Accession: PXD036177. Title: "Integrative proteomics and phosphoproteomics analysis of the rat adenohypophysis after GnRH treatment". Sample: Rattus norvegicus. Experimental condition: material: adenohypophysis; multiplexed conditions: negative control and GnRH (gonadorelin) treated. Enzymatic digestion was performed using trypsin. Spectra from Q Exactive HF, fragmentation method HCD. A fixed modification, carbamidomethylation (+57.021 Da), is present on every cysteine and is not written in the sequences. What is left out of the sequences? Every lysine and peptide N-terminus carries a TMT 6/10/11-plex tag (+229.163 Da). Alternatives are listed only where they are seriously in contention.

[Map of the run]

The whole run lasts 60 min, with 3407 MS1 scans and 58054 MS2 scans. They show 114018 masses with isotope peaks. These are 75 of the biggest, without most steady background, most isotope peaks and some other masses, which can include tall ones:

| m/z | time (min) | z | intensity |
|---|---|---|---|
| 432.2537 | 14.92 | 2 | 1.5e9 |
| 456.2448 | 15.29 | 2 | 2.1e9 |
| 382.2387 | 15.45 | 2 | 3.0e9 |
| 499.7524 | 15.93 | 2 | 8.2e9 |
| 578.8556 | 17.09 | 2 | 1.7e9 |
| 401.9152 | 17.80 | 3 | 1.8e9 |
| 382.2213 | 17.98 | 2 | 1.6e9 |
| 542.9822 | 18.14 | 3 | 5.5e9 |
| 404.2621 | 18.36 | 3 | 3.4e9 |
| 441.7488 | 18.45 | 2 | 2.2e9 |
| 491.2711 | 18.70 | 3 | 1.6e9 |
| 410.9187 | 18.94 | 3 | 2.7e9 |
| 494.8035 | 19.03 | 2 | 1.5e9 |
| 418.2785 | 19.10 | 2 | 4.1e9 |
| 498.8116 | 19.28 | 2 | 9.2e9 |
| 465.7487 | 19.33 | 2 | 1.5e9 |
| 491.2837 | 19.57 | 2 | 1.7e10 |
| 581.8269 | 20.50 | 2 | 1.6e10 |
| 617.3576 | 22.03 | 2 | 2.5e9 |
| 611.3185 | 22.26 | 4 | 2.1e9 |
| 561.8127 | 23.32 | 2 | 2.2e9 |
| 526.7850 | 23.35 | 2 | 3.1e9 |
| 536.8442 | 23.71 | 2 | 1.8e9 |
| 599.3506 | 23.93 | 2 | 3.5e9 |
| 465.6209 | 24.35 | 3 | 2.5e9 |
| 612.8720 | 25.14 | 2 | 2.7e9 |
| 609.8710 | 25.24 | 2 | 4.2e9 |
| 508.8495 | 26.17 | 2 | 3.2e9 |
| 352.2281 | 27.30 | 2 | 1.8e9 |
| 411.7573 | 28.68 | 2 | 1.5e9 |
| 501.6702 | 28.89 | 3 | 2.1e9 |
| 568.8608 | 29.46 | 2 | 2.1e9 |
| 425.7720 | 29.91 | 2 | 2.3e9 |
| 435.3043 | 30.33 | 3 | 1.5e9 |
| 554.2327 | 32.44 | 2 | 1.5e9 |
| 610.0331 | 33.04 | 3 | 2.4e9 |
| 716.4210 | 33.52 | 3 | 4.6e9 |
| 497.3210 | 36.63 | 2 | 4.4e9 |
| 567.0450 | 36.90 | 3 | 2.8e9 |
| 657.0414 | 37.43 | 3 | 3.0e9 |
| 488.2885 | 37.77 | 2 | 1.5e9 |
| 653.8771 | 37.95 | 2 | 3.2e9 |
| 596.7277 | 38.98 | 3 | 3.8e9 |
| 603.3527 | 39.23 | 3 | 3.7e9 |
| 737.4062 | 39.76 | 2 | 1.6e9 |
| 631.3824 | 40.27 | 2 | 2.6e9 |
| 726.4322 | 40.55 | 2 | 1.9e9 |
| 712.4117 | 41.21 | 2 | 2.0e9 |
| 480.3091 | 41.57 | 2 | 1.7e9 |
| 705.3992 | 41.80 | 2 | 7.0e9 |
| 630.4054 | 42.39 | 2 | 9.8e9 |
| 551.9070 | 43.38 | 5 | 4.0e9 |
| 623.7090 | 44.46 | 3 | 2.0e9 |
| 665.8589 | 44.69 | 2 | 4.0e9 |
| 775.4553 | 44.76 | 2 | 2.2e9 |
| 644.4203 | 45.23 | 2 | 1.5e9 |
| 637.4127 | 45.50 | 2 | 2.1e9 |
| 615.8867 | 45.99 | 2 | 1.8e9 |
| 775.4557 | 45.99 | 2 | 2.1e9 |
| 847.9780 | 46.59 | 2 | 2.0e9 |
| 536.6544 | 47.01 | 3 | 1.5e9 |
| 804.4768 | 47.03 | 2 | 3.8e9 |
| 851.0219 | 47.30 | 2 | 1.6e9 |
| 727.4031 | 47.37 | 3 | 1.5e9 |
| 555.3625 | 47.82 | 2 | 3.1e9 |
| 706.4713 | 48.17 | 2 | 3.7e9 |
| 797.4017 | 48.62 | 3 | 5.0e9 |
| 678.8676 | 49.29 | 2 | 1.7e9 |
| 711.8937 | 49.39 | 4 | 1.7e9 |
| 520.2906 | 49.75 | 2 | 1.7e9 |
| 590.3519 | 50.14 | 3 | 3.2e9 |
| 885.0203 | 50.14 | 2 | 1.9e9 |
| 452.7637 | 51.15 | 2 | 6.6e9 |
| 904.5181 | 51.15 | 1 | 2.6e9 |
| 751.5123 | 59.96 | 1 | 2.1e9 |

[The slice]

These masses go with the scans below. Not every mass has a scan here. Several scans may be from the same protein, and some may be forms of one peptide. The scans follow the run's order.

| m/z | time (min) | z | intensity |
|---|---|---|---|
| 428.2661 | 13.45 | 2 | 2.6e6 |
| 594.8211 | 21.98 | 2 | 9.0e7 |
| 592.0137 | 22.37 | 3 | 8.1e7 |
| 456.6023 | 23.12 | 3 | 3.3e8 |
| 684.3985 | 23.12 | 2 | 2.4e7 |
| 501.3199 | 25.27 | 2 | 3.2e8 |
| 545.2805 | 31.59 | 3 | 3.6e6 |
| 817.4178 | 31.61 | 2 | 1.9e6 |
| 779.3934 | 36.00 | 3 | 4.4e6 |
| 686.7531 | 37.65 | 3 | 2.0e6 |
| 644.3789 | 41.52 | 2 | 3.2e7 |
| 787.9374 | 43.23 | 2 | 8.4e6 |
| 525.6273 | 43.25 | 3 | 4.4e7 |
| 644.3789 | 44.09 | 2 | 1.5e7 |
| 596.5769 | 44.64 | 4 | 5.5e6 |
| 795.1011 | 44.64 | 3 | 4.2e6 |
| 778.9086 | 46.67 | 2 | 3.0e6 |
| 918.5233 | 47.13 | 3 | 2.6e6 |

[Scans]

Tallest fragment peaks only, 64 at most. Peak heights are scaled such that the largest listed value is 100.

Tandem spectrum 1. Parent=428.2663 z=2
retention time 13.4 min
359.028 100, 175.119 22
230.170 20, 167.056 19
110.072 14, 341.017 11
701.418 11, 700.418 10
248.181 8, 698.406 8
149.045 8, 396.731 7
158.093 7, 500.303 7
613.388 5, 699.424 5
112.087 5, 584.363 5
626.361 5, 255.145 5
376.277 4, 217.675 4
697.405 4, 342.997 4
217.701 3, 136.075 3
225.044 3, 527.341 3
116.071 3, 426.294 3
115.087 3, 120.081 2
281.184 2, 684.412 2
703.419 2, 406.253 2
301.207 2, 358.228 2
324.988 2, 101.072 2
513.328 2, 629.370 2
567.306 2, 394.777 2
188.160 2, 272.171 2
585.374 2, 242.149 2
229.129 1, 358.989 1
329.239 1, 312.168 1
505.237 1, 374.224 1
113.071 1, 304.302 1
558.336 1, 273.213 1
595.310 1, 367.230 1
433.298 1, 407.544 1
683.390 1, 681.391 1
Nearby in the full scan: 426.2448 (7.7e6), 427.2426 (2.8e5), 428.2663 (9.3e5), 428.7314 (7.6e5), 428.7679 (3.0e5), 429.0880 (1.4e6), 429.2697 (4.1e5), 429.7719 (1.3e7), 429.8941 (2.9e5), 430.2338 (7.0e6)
Putative peptide: no reliable match

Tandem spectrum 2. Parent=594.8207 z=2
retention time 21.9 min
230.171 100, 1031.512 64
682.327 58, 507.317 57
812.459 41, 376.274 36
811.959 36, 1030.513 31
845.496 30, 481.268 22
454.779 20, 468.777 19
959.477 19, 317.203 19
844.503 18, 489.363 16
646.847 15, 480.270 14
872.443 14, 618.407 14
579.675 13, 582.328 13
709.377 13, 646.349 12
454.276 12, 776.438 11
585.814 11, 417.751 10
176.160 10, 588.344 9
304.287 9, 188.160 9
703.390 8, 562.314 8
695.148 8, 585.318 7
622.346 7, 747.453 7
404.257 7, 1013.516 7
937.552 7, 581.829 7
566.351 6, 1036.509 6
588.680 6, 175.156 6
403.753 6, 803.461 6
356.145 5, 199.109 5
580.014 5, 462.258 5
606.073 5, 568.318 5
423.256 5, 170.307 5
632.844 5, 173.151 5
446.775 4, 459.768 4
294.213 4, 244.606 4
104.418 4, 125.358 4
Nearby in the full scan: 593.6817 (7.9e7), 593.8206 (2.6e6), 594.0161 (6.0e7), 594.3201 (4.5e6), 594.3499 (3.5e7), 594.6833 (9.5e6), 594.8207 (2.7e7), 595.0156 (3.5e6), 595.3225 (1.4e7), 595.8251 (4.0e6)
Putative peptide: no confident match

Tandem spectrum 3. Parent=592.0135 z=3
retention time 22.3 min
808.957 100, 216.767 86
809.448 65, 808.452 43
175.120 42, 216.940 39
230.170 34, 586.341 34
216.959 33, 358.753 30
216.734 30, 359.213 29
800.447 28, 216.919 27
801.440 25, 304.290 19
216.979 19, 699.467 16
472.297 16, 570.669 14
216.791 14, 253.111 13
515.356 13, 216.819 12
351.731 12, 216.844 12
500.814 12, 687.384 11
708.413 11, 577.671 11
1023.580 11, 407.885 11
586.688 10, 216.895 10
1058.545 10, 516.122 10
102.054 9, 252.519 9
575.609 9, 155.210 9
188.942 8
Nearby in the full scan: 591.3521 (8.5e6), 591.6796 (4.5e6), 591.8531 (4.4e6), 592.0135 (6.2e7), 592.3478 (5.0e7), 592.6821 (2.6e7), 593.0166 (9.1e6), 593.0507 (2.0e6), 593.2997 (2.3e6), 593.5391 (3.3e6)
Putative peptide: EINTNQEALKR
Match confidence: firm
Source protein: V-type proton ATPase 116 kDa subunit a 1 (Atp6v0a1, P25286)
Assigned peaks: y1 at 175.120; intact tag at 230.170; b3 at 586.341; y4++ at 358.753; b1 at 359.213; b5 at 801.440; y4-NH3 at 699.467; b2 at 472.297; y2-NH3 at 515.356; b4 at 687.384; y10++ at 708.413; b7 at 1058.545; E immonium at 102.054

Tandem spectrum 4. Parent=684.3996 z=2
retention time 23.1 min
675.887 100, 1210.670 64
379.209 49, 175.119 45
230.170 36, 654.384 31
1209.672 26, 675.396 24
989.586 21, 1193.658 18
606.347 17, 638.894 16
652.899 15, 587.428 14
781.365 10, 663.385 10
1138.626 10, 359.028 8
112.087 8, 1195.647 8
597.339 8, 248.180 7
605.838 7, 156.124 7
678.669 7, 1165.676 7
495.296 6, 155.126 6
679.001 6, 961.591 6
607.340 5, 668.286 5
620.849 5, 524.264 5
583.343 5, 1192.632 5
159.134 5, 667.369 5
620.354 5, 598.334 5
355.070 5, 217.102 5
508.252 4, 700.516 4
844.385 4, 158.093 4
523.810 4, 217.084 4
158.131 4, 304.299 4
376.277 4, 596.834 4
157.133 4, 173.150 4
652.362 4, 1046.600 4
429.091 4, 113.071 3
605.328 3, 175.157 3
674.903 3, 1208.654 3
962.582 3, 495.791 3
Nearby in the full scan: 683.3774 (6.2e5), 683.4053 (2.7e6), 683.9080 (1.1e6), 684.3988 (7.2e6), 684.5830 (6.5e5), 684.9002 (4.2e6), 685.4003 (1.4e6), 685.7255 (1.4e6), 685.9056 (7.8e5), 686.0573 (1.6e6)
Putative peptide: KICEGFR
Match confidence: firm
Source protein: V-type proton ATPase 116 kDa subunit a 1 (Atp6v0a1, P25286)
Assigned peaks: precursor-NH3++ at 675.887; y3 at 379.209; y1 at 175.119; intact tag at 230.170; precursor-H2O++ at 675.396; b4 at 989.586; b6 at 1193.658; b1 at 587.428; y6 at 781.365; R-NH3 immonium at 112.087; b6++ at 597.339; a6 at 1165.676; b4++ at 495.296; a4 at 961.591; y5 at 668.286; y4 at 508.252; b2 at 700.516; y1-NH3 at 158.093; b5++ at 523.810; b5 at 1046.600

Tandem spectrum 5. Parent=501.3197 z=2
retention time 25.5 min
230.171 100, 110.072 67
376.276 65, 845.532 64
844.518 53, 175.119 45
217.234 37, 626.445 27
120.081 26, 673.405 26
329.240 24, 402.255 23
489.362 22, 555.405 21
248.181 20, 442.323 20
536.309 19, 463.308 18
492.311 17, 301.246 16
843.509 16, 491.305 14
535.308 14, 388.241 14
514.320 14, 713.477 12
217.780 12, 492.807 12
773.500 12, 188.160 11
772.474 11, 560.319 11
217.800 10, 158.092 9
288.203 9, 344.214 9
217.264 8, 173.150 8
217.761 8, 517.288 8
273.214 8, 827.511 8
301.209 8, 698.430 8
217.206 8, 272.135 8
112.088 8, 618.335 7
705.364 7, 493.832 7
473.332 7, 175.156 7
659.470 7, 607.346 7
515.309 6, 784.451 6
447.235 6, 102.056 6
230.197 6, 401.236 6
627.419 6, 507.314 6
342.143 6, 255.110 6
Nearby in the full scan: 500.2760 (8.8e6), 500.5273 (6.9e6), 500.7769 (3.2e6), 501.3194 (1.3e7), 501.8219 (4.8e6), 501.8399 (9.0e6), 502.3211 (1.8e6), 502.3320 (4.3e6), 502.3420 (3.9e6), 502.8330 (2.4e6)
Putative peptide: VILASNR
Match confidence: firm
Source protein: Protein transport protein Sec61 subunit alpha isoform 1 (Sec61a1, P61621)
Assigned peaks: intact tag at 230.171; y1 at 175.119; b4 at 626.445; y6 at 673.405; b1 at 329.240; b3 at 555.405; b2 at 442.323; precursor-H2O++ at 492.311; a1 at 301.246; b5 at 713.477; precursor-NH3++ at 492.807; y5 at 560.319; y1-NH3 at 158.092; b6 at 827.511; y2-NH3 at 272.135; R-NH3 immonium at 112.088; y4 at 447.235

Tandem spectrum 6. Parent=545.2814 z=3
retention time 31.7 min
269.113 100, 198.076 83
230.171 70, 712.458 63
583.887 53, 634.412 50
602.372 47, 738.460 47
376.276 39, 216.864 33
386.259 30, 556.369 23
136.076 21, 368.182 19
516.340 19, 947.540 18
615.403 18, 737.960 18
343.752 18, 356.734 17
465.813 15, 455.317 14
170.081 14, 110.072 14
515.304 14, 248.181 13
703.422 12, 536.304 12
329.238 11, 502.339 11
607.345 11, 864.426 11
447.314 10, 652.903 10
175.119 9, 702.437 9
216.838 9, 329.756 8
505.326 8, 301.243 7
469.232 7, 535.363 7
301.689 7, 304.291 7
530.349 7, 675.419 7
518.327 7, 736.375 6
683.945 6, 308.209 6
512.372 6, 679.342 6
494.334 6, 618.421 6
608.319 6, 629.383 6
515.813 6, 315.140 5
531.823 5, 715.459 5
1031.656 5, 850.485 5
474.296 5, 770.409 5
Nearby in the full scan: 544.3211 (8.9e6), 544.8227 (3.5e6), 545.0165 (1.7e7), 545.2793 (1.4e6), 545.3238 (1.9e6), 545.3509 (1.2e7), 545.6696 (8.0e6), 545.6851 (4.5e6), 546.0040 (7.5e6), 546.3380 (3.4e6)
Putative peptide: AFCAGQYACK
Match confidence: good
Source protein: Integrin alpha FG-GAP repeat containing 2 (Itfg2, A0ABK0LWZ2)
Assigned peaks: intact tag at 230.171; y1 at 376.276; Y immonium at 136.076; y2 at 536.304; y3 at 607.345; b6 at 864.426; b4 at 679.342; y4 at 770.409
Probable second peptide in the scan: VKPFTPEK/3 at m/z 545.02, with y3 at 602.372; y4 at 703.422; y5 at 850.485; y6 at 947.540

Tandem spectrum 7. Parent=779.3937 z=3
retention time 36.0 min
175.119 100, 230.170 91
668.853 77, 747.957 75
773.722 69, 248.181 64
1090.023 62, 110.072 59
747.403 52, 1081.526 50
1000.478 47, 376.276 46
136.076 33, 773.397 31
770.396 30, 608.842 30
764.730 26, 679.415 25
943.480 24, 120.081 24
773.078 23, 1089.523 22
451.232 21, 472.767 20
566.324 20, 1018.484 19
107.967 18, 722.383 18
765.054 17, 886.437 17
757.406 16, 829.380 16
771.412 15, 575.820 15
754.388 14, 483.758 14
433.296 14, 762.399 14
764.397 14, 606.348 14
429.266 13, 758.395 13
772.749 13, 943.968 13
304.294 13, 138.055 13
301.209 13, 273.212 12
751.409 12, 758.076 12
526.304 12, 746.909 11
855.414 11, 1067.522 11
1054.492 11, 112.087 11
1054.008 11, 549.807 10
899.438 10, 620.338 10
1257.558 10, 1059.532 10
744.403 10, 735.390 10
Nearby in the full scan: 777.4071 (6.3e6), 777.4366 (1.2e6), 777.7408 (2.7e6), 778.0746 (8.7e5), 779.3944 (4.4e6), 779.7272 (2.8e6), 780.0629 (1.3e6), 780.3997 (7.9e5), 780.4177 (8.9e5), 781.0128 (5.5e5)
Putative peptide: not identified

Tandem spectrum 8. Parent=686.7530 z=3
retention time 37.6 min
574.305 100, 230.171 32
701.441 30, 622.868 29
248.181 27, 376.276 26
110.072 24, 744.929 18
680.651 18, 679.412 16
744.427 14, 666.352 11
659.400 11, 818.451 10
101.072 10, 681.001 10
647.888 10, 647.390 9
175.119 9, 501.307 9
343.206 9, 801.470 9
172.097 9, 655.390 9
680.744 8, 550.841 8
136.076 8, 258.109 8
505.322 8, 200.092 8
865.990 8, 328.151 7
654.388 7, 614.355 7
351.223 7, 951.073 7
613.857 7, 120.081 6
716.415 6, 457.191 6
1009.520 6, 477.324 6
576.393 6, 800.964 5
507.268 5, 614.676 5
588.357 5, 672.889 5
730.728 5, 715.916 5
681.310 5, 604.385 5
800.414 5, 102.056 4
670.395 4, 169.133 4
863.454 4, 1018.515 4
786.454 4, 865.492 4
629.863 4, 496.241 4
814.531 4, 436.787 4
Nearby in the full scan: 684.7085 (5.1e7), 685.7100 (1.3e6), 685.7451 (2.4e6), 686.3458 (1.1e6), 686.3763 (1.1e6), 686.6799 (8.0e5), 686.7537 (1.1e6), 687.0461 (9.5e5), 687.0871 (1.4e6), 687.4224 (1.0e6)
Putative peptide: LINLDKDSIPDK
Match confidence: speculative
Source protein: Dynein axonemal heavy chain 14 (Dnah14, A0A8I6AN36), if the peptide is right
Assigned peaks: intact tag at 230.171; y4 at 701.441; y1 at 376.276; b8++ at 679.412; precursor-H2O+++ at 680.744; y4++ at 351.223; y3 at 588.357

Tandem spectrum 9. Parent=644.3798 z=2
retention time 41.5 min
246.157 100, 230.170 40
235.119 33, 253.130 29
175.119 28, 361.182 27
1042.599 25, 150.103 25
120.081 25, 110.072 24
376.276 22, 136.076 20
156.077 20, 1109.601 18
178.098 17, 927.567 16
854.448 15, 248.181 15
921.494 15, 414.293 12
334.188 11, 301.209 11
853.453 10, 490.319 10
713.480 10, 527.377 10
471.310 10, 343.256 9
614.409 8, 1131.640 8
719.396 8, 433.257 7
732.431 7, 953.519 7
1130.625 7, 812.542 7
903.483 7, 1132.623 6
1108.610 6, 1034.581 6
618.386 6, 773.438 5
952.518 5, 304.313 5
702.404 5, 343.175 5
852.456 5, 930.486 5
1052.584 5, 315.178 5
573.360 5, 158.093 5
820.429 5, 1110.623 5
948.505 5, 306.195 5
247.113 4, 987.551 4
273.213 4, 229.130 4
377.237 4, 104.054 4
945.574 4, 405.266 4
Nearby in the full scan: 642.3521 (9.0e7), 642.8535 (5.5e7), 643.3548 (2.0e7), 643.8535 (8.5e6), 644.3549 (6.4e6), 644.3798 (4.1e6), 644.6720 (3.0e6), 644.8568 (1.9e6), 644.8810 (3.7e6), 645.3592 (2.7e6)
Putative peptide: ALLSVVDN[Deamidated]AR
Match confidence: firm
Source protein: 5'-3' exonuclease PLD3 (Pld3, Q5FVH2)
Assigned peaks: y2 at 246.157; intact tag at 230.170; y1 at 175.119; y3 at 361.182; b8 at 1042.599; b7 at 927.567; b2 at 414.293; b1 at 301.209; b5 at 713.480; b3 at 527.377; b4 at 614.409; b6 at 812.542; y3-H2O at 343.175; y1-NH3 at 158.093; y9 at 987.551; a1 at 273.213; y2-NH3 at 229.130

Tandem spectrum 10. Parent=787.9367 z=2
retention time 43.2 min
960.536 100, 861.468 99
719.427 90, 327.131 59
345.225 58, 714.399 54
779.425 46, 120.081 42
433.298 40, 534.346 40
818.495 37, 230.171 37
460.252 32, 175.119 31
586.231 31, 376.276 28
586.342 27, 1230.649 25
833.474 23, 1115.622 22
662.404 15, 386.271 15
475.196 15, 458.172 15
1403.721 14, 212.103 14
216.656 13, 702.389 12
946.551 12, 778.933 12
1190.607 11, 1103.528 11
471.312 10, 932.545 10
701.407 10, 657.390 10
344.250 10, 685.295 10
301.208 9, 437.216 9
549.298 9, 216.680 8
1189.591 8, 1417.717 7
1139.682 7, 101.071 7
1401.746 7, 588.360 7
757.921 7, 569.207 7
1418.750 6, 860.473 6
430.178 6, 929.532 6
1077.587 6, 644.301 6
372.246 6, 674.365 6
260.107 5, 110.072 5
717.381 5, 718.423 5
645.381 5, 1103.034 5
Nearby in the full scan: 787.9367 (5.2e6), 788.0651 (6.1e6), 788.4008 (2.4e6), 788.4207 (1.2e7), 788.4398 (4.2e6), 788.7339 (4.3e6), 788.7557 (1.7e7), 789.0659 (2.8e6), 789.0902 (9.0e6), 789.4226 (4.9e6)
Putative peptide: RFWPAIDDGLR
Match confidence: firm
Source protein: 5'-3' exonuclease PLD3 (Pld3, Q5FVH2)
Assigned peaks: b3 at 719.427; y3 at 345.225; precursor-NH3++ at 779.425; F immonium at 120.081; intact tag at 230.171; y4 at 460.252; y1 at 175.119; b8 at 1230.649; b7 at 1115.622; b1 at 386.271; b3-NH3 at 702.389; precursor-H2O++ at 778.933; b3-H2O at 701.407; y10 at 1189.591

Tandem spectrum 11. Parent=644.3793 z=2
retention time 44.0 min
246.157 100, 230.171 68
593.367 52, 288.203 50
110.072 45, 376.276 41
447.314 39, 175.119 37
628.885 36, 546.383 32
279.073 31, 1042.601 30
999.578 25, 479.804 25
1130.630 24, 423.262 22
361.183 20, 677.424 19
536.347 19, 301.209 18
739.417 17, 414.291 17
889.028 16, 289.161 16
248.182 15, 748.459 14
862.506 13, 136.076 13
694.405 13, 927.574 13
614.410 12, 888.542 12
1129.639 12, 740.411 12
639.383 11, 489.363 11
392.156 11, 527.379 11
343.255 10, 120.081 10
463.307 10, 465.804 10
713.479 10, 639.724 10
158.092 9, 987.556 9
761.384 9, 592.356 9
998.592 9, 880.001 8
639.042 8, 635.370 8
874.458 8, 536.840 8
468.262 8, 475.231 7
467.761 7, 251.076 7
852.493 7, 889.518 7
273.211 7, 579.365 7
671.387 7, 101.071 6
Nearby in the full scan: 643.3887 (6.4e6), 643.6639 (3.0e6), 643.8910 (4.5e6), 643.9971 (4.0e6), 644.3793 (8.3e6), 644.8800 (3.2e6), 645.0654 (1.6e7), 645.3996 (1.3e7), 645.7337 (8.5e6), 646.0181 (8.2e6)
Same precursor as scan 9, but 3 min later. Recurring here: that scan's b4, b5, b7, b8, y1, y2, y3 and y9.
Putative peptide: ALLSVVDN[Deamidated]AR
Match confidence: firm
Source protein: 5'-3' exonuclease PLD3 (Pld3, Q5FVH2)
Assigned peaks: y2 at 246.157; intact tag at 230.171; y1 at 175.119; b8 at 1042.601; y3 at 361.183; b1 at 301.209; b2 at 414.291; b7 at 927.574; b4 at 614.410; b3 at 527.379; b5 at 713.479; y1-NH3 at 158.092; y9 at 987.556; y7 at 761.384; precursor-H2O++ at 635.370; y8 at 874.458; a1 at 273.211

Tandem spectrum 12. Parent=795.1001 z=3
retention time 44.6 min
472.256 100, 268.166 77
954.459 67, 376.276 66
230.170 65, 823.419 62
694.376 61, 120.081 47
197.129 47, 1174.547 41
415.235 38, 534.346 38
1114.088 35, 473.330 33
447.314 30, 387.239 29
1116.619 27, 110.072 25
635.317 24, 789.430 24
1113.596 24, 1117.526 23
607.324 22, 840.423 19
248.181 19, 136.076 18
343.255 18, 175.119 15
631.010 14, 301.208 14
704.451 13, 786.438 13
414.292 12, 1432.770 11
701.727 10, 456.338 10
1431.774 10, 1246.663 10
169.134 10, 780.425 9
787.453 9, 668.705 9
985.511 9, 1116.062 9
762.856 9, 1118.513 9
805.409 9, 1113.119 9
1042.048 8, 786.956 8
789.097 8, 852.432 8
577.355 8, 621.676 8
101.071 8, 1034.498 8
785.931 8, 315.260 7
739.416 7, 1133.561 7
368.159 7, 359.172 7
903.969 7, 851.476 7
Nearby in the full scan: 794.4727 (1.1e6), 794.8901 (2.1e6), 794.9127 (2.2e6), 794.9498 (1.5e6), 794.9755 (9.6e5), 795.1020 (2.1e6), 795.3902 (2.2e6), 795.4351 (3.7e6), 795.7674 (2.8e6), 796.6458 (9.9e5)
Putative peptide: no reliable match

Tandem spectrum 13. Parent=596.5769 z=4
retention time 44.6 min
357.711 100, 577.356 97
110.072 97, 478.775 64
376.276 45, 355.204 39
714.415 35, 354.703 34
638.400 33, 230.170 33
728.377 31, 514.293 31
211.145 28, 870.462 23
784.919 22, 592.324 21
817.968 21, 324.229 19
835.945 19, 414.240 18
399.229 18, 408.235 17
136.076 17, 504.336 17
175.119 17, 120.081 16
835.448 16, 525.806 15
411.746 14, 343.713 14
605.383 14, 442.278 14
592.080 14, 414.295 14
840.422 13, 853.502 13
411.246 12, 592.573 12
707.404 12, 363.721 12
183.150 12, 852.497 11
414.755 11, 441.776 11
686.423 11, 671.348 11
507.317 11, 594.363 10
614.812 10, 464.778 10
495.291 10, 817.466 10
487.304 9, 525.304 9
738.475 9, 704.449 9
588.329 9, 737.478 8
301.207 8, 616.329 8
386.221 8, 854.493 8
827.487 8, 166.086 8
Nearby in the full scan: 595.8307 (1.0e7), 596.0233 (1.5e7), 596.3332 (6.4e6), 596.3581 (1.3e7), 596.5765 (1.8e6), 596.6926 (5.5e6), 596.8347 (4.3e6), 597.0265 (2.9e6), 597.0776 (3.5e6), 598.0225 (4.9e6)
Putative peptide: AIYHTLNLCNIDVTQK with a sodium ion in place of a proton (+21.982 Da) (unlocalised)
Match confidence: good
Source protein: V-type proton ATPase 116 kDa subunit a 1 (Atp6v0a1, P25286)
Assigned peaks: b4++ at 357.711; b3 at 577.356; H immonium at 110.072; y1 at 376.276; b4 at 714.415; intact tag at 230.170; y10++ at 728.377; y11++ at 784.919; precursor-NH3++++ at 592.324; y12++ M+1 at 835.945; b5-H2O++ at 399.229; b5++ at 408.235; Y immonium at 136.076; y2 at 504.336; y12++ at 835.448; y3 at 605.383; precursor-H2O++++ at 592.080; b2 at 414.295; b12++ at 840.422; precursor-NH3++++ M+1 at 592.573; a4 at 686.423; y8++ at 614.812; b6++ at 464.778; y2-NH3 at 487.304; y4 at 704.449; b1 at 301.207

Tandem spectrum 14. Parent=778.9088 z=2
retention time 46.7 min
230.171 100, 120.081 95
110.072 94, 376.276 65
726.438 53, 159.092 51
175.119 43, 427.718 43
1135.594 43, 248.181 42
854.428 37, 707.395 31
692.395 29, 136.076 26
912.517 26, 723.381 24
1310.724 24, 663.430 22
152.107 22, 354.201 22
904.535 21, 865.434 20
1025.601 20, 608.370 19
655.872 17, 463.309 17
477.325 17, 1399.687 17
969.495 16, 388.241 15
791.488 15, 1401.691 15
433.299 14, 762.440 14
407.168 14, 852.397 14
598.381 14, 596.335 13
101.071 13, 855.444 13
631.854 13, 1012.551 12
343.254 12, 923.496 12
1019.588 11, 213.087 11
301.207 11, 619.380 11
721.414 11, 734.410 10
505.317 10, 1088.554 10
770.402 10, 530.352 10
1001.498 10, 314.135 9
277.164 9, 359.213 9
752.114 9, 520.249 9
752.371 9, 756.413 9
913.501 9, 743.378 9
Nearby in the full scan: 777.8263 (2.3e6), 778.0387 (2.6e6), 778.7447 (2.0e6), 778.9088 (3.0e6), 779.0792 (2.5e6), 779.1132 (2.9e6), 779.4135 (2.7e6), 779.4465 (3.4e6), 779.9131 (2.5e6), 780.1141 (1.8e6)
Putative peptide: AYLDYNNLWR
Match confidence: tentative
Source protein: Amine oxidase [flavin-containing] A (Maoa, P21396), if the peptide is right
Assigned peaks: intact tag at 230.171; W immonium at 159.092; y1 at 175.119; b4 at 692.395; Y immonium at 136.076; y6 at 865.434; b6 at 969.495; b5 at 855.444; b1 at 301.207; precursor-NH3++ at 770.402

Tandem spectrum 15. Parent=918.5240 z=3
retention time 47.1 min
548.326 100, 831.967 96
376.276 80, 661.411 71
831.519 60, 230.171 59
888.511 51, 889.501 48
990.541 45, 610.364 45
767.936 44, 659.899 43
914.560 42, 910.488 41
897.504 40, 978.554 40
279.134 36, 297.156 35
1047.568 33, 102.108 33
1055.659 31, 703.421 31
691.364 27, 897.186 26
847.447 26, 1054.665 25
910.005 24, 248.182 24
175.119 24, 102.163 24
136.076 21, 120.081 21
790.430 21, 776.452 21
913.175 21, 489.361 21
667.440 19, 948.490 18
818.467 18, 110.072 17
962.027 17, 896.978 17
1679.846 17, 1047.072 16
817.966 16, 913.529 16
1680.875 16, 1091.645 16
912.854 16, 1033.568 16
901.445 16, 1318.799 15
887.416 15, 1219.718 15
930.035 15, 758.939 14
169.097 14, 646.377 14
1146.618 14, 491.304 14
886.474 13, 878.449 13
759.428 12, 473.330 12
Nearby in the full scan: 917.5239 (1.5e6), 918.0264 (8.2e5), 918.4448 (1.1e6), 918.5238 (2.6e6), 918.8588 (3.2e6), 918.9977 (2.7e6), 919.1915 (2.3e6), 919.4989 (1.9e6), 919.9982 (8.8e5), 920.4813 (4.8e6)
Putative peptide: KFVGGSGQVSEQIM[Oxidation]GLLGDK
Match confidence: firm
Source protein: Amine oxidase [flavin-containing] A (Maoa, P21396)
Assigned peaks: y3 at 548.326; b12++ at 831.967; y1 at 376.276; y4 at 661.411; y6 at 831.519; intact tag at 230.171; b13++ at 888.511; b15++ at 990.541; b8++ at 610.364; b11++ at 767.936; b9++ at 659.899; y7-CH4SO at 914.560; y7 at 978.554; b16++ M+1 at 1047.568; b10++ at 703.421; precursor-CH4SO+++ at 897.186; F immonium at 120.081; b14++ at 962.027; b16++ at 1047.072; precursor-NH3+++ at 912.854; b9 at 1318.799; b8 at 1219.718; b11-H2O++ at 758.939; y2 at 491.304; b11-NH3++ at 759.428

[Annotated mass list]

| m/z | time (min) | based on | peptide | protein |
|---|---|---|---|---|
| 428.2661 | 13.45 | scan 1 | unknown | - |
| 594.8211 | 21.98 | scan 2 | unknown | - |
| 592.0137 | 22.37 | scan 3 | EINTNQEALKR | Atp6v0a1 |
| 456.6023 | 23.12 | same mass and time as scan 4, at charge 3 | KICEGFR | Atp6v0a1 |
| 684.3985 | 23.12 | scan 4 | KICEGFR | Atp6v0a1 |
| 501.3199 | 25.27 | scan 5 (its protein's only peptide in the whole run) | VILASNR | Sec61a1 (rests on one peptide) |
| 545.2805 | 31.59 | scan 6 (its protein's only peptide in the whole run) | AFCAGQYACK | Itfg2 (rests on one peptide) |
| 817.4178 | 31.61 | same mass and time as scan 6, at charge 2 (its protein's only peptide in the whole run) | AFCAGQYACK | Itfg2 (rests on one peptide) |
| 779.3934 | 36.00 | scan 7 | unknown | - |
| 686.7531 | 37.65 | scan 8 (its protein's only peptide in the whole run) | LINLDKDSIPDK (only a guess) | Dnah14, if the peptide is right (rests on one peptide) |
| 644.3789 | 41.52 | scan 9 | ALLSVVDN[Deamidated]AR | Pld3 |
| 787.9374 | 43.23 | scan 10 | RFWPAIDDGLR | Pld3 |
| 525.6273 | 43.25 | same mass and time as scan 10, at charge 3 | RFWPAIDDGLR | Pld3 |
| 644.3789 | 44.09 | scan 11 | ALLSVVDN[Deamidated]AR | Pld3 |
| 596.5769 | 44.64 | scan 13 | AIYHTLNLCNIDVTQK with a sodium ion in place of a proton (+21.982 Da) (unlocalised) | Atp6v0a1 |
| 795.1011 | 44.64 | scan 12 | unknown | - |
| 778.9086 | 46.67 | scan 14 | AYLDYNNLWR (uncertain) | Maoa, if the peptide is right |
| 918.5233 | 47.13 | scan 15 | KFVGGSGQVSEQIM[Oxidation]GLLGDK | Maoa |

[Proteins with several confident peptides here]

- Scans 3, 4 and 13: 3 peptides of V-type proton ATPase 116 kDa subunit a 1 (Atp6v0a1, P25286). These scans cover residues 110-120, 235-241 and 302-317 of its 838 residues.
- Scans 9, 10 and 11: 2 peptides of 5'-3' exonuclease PLD3 (Pld3, Q5FVH2). These scans cover residues 308-317 and 338-348 of its 488 residues.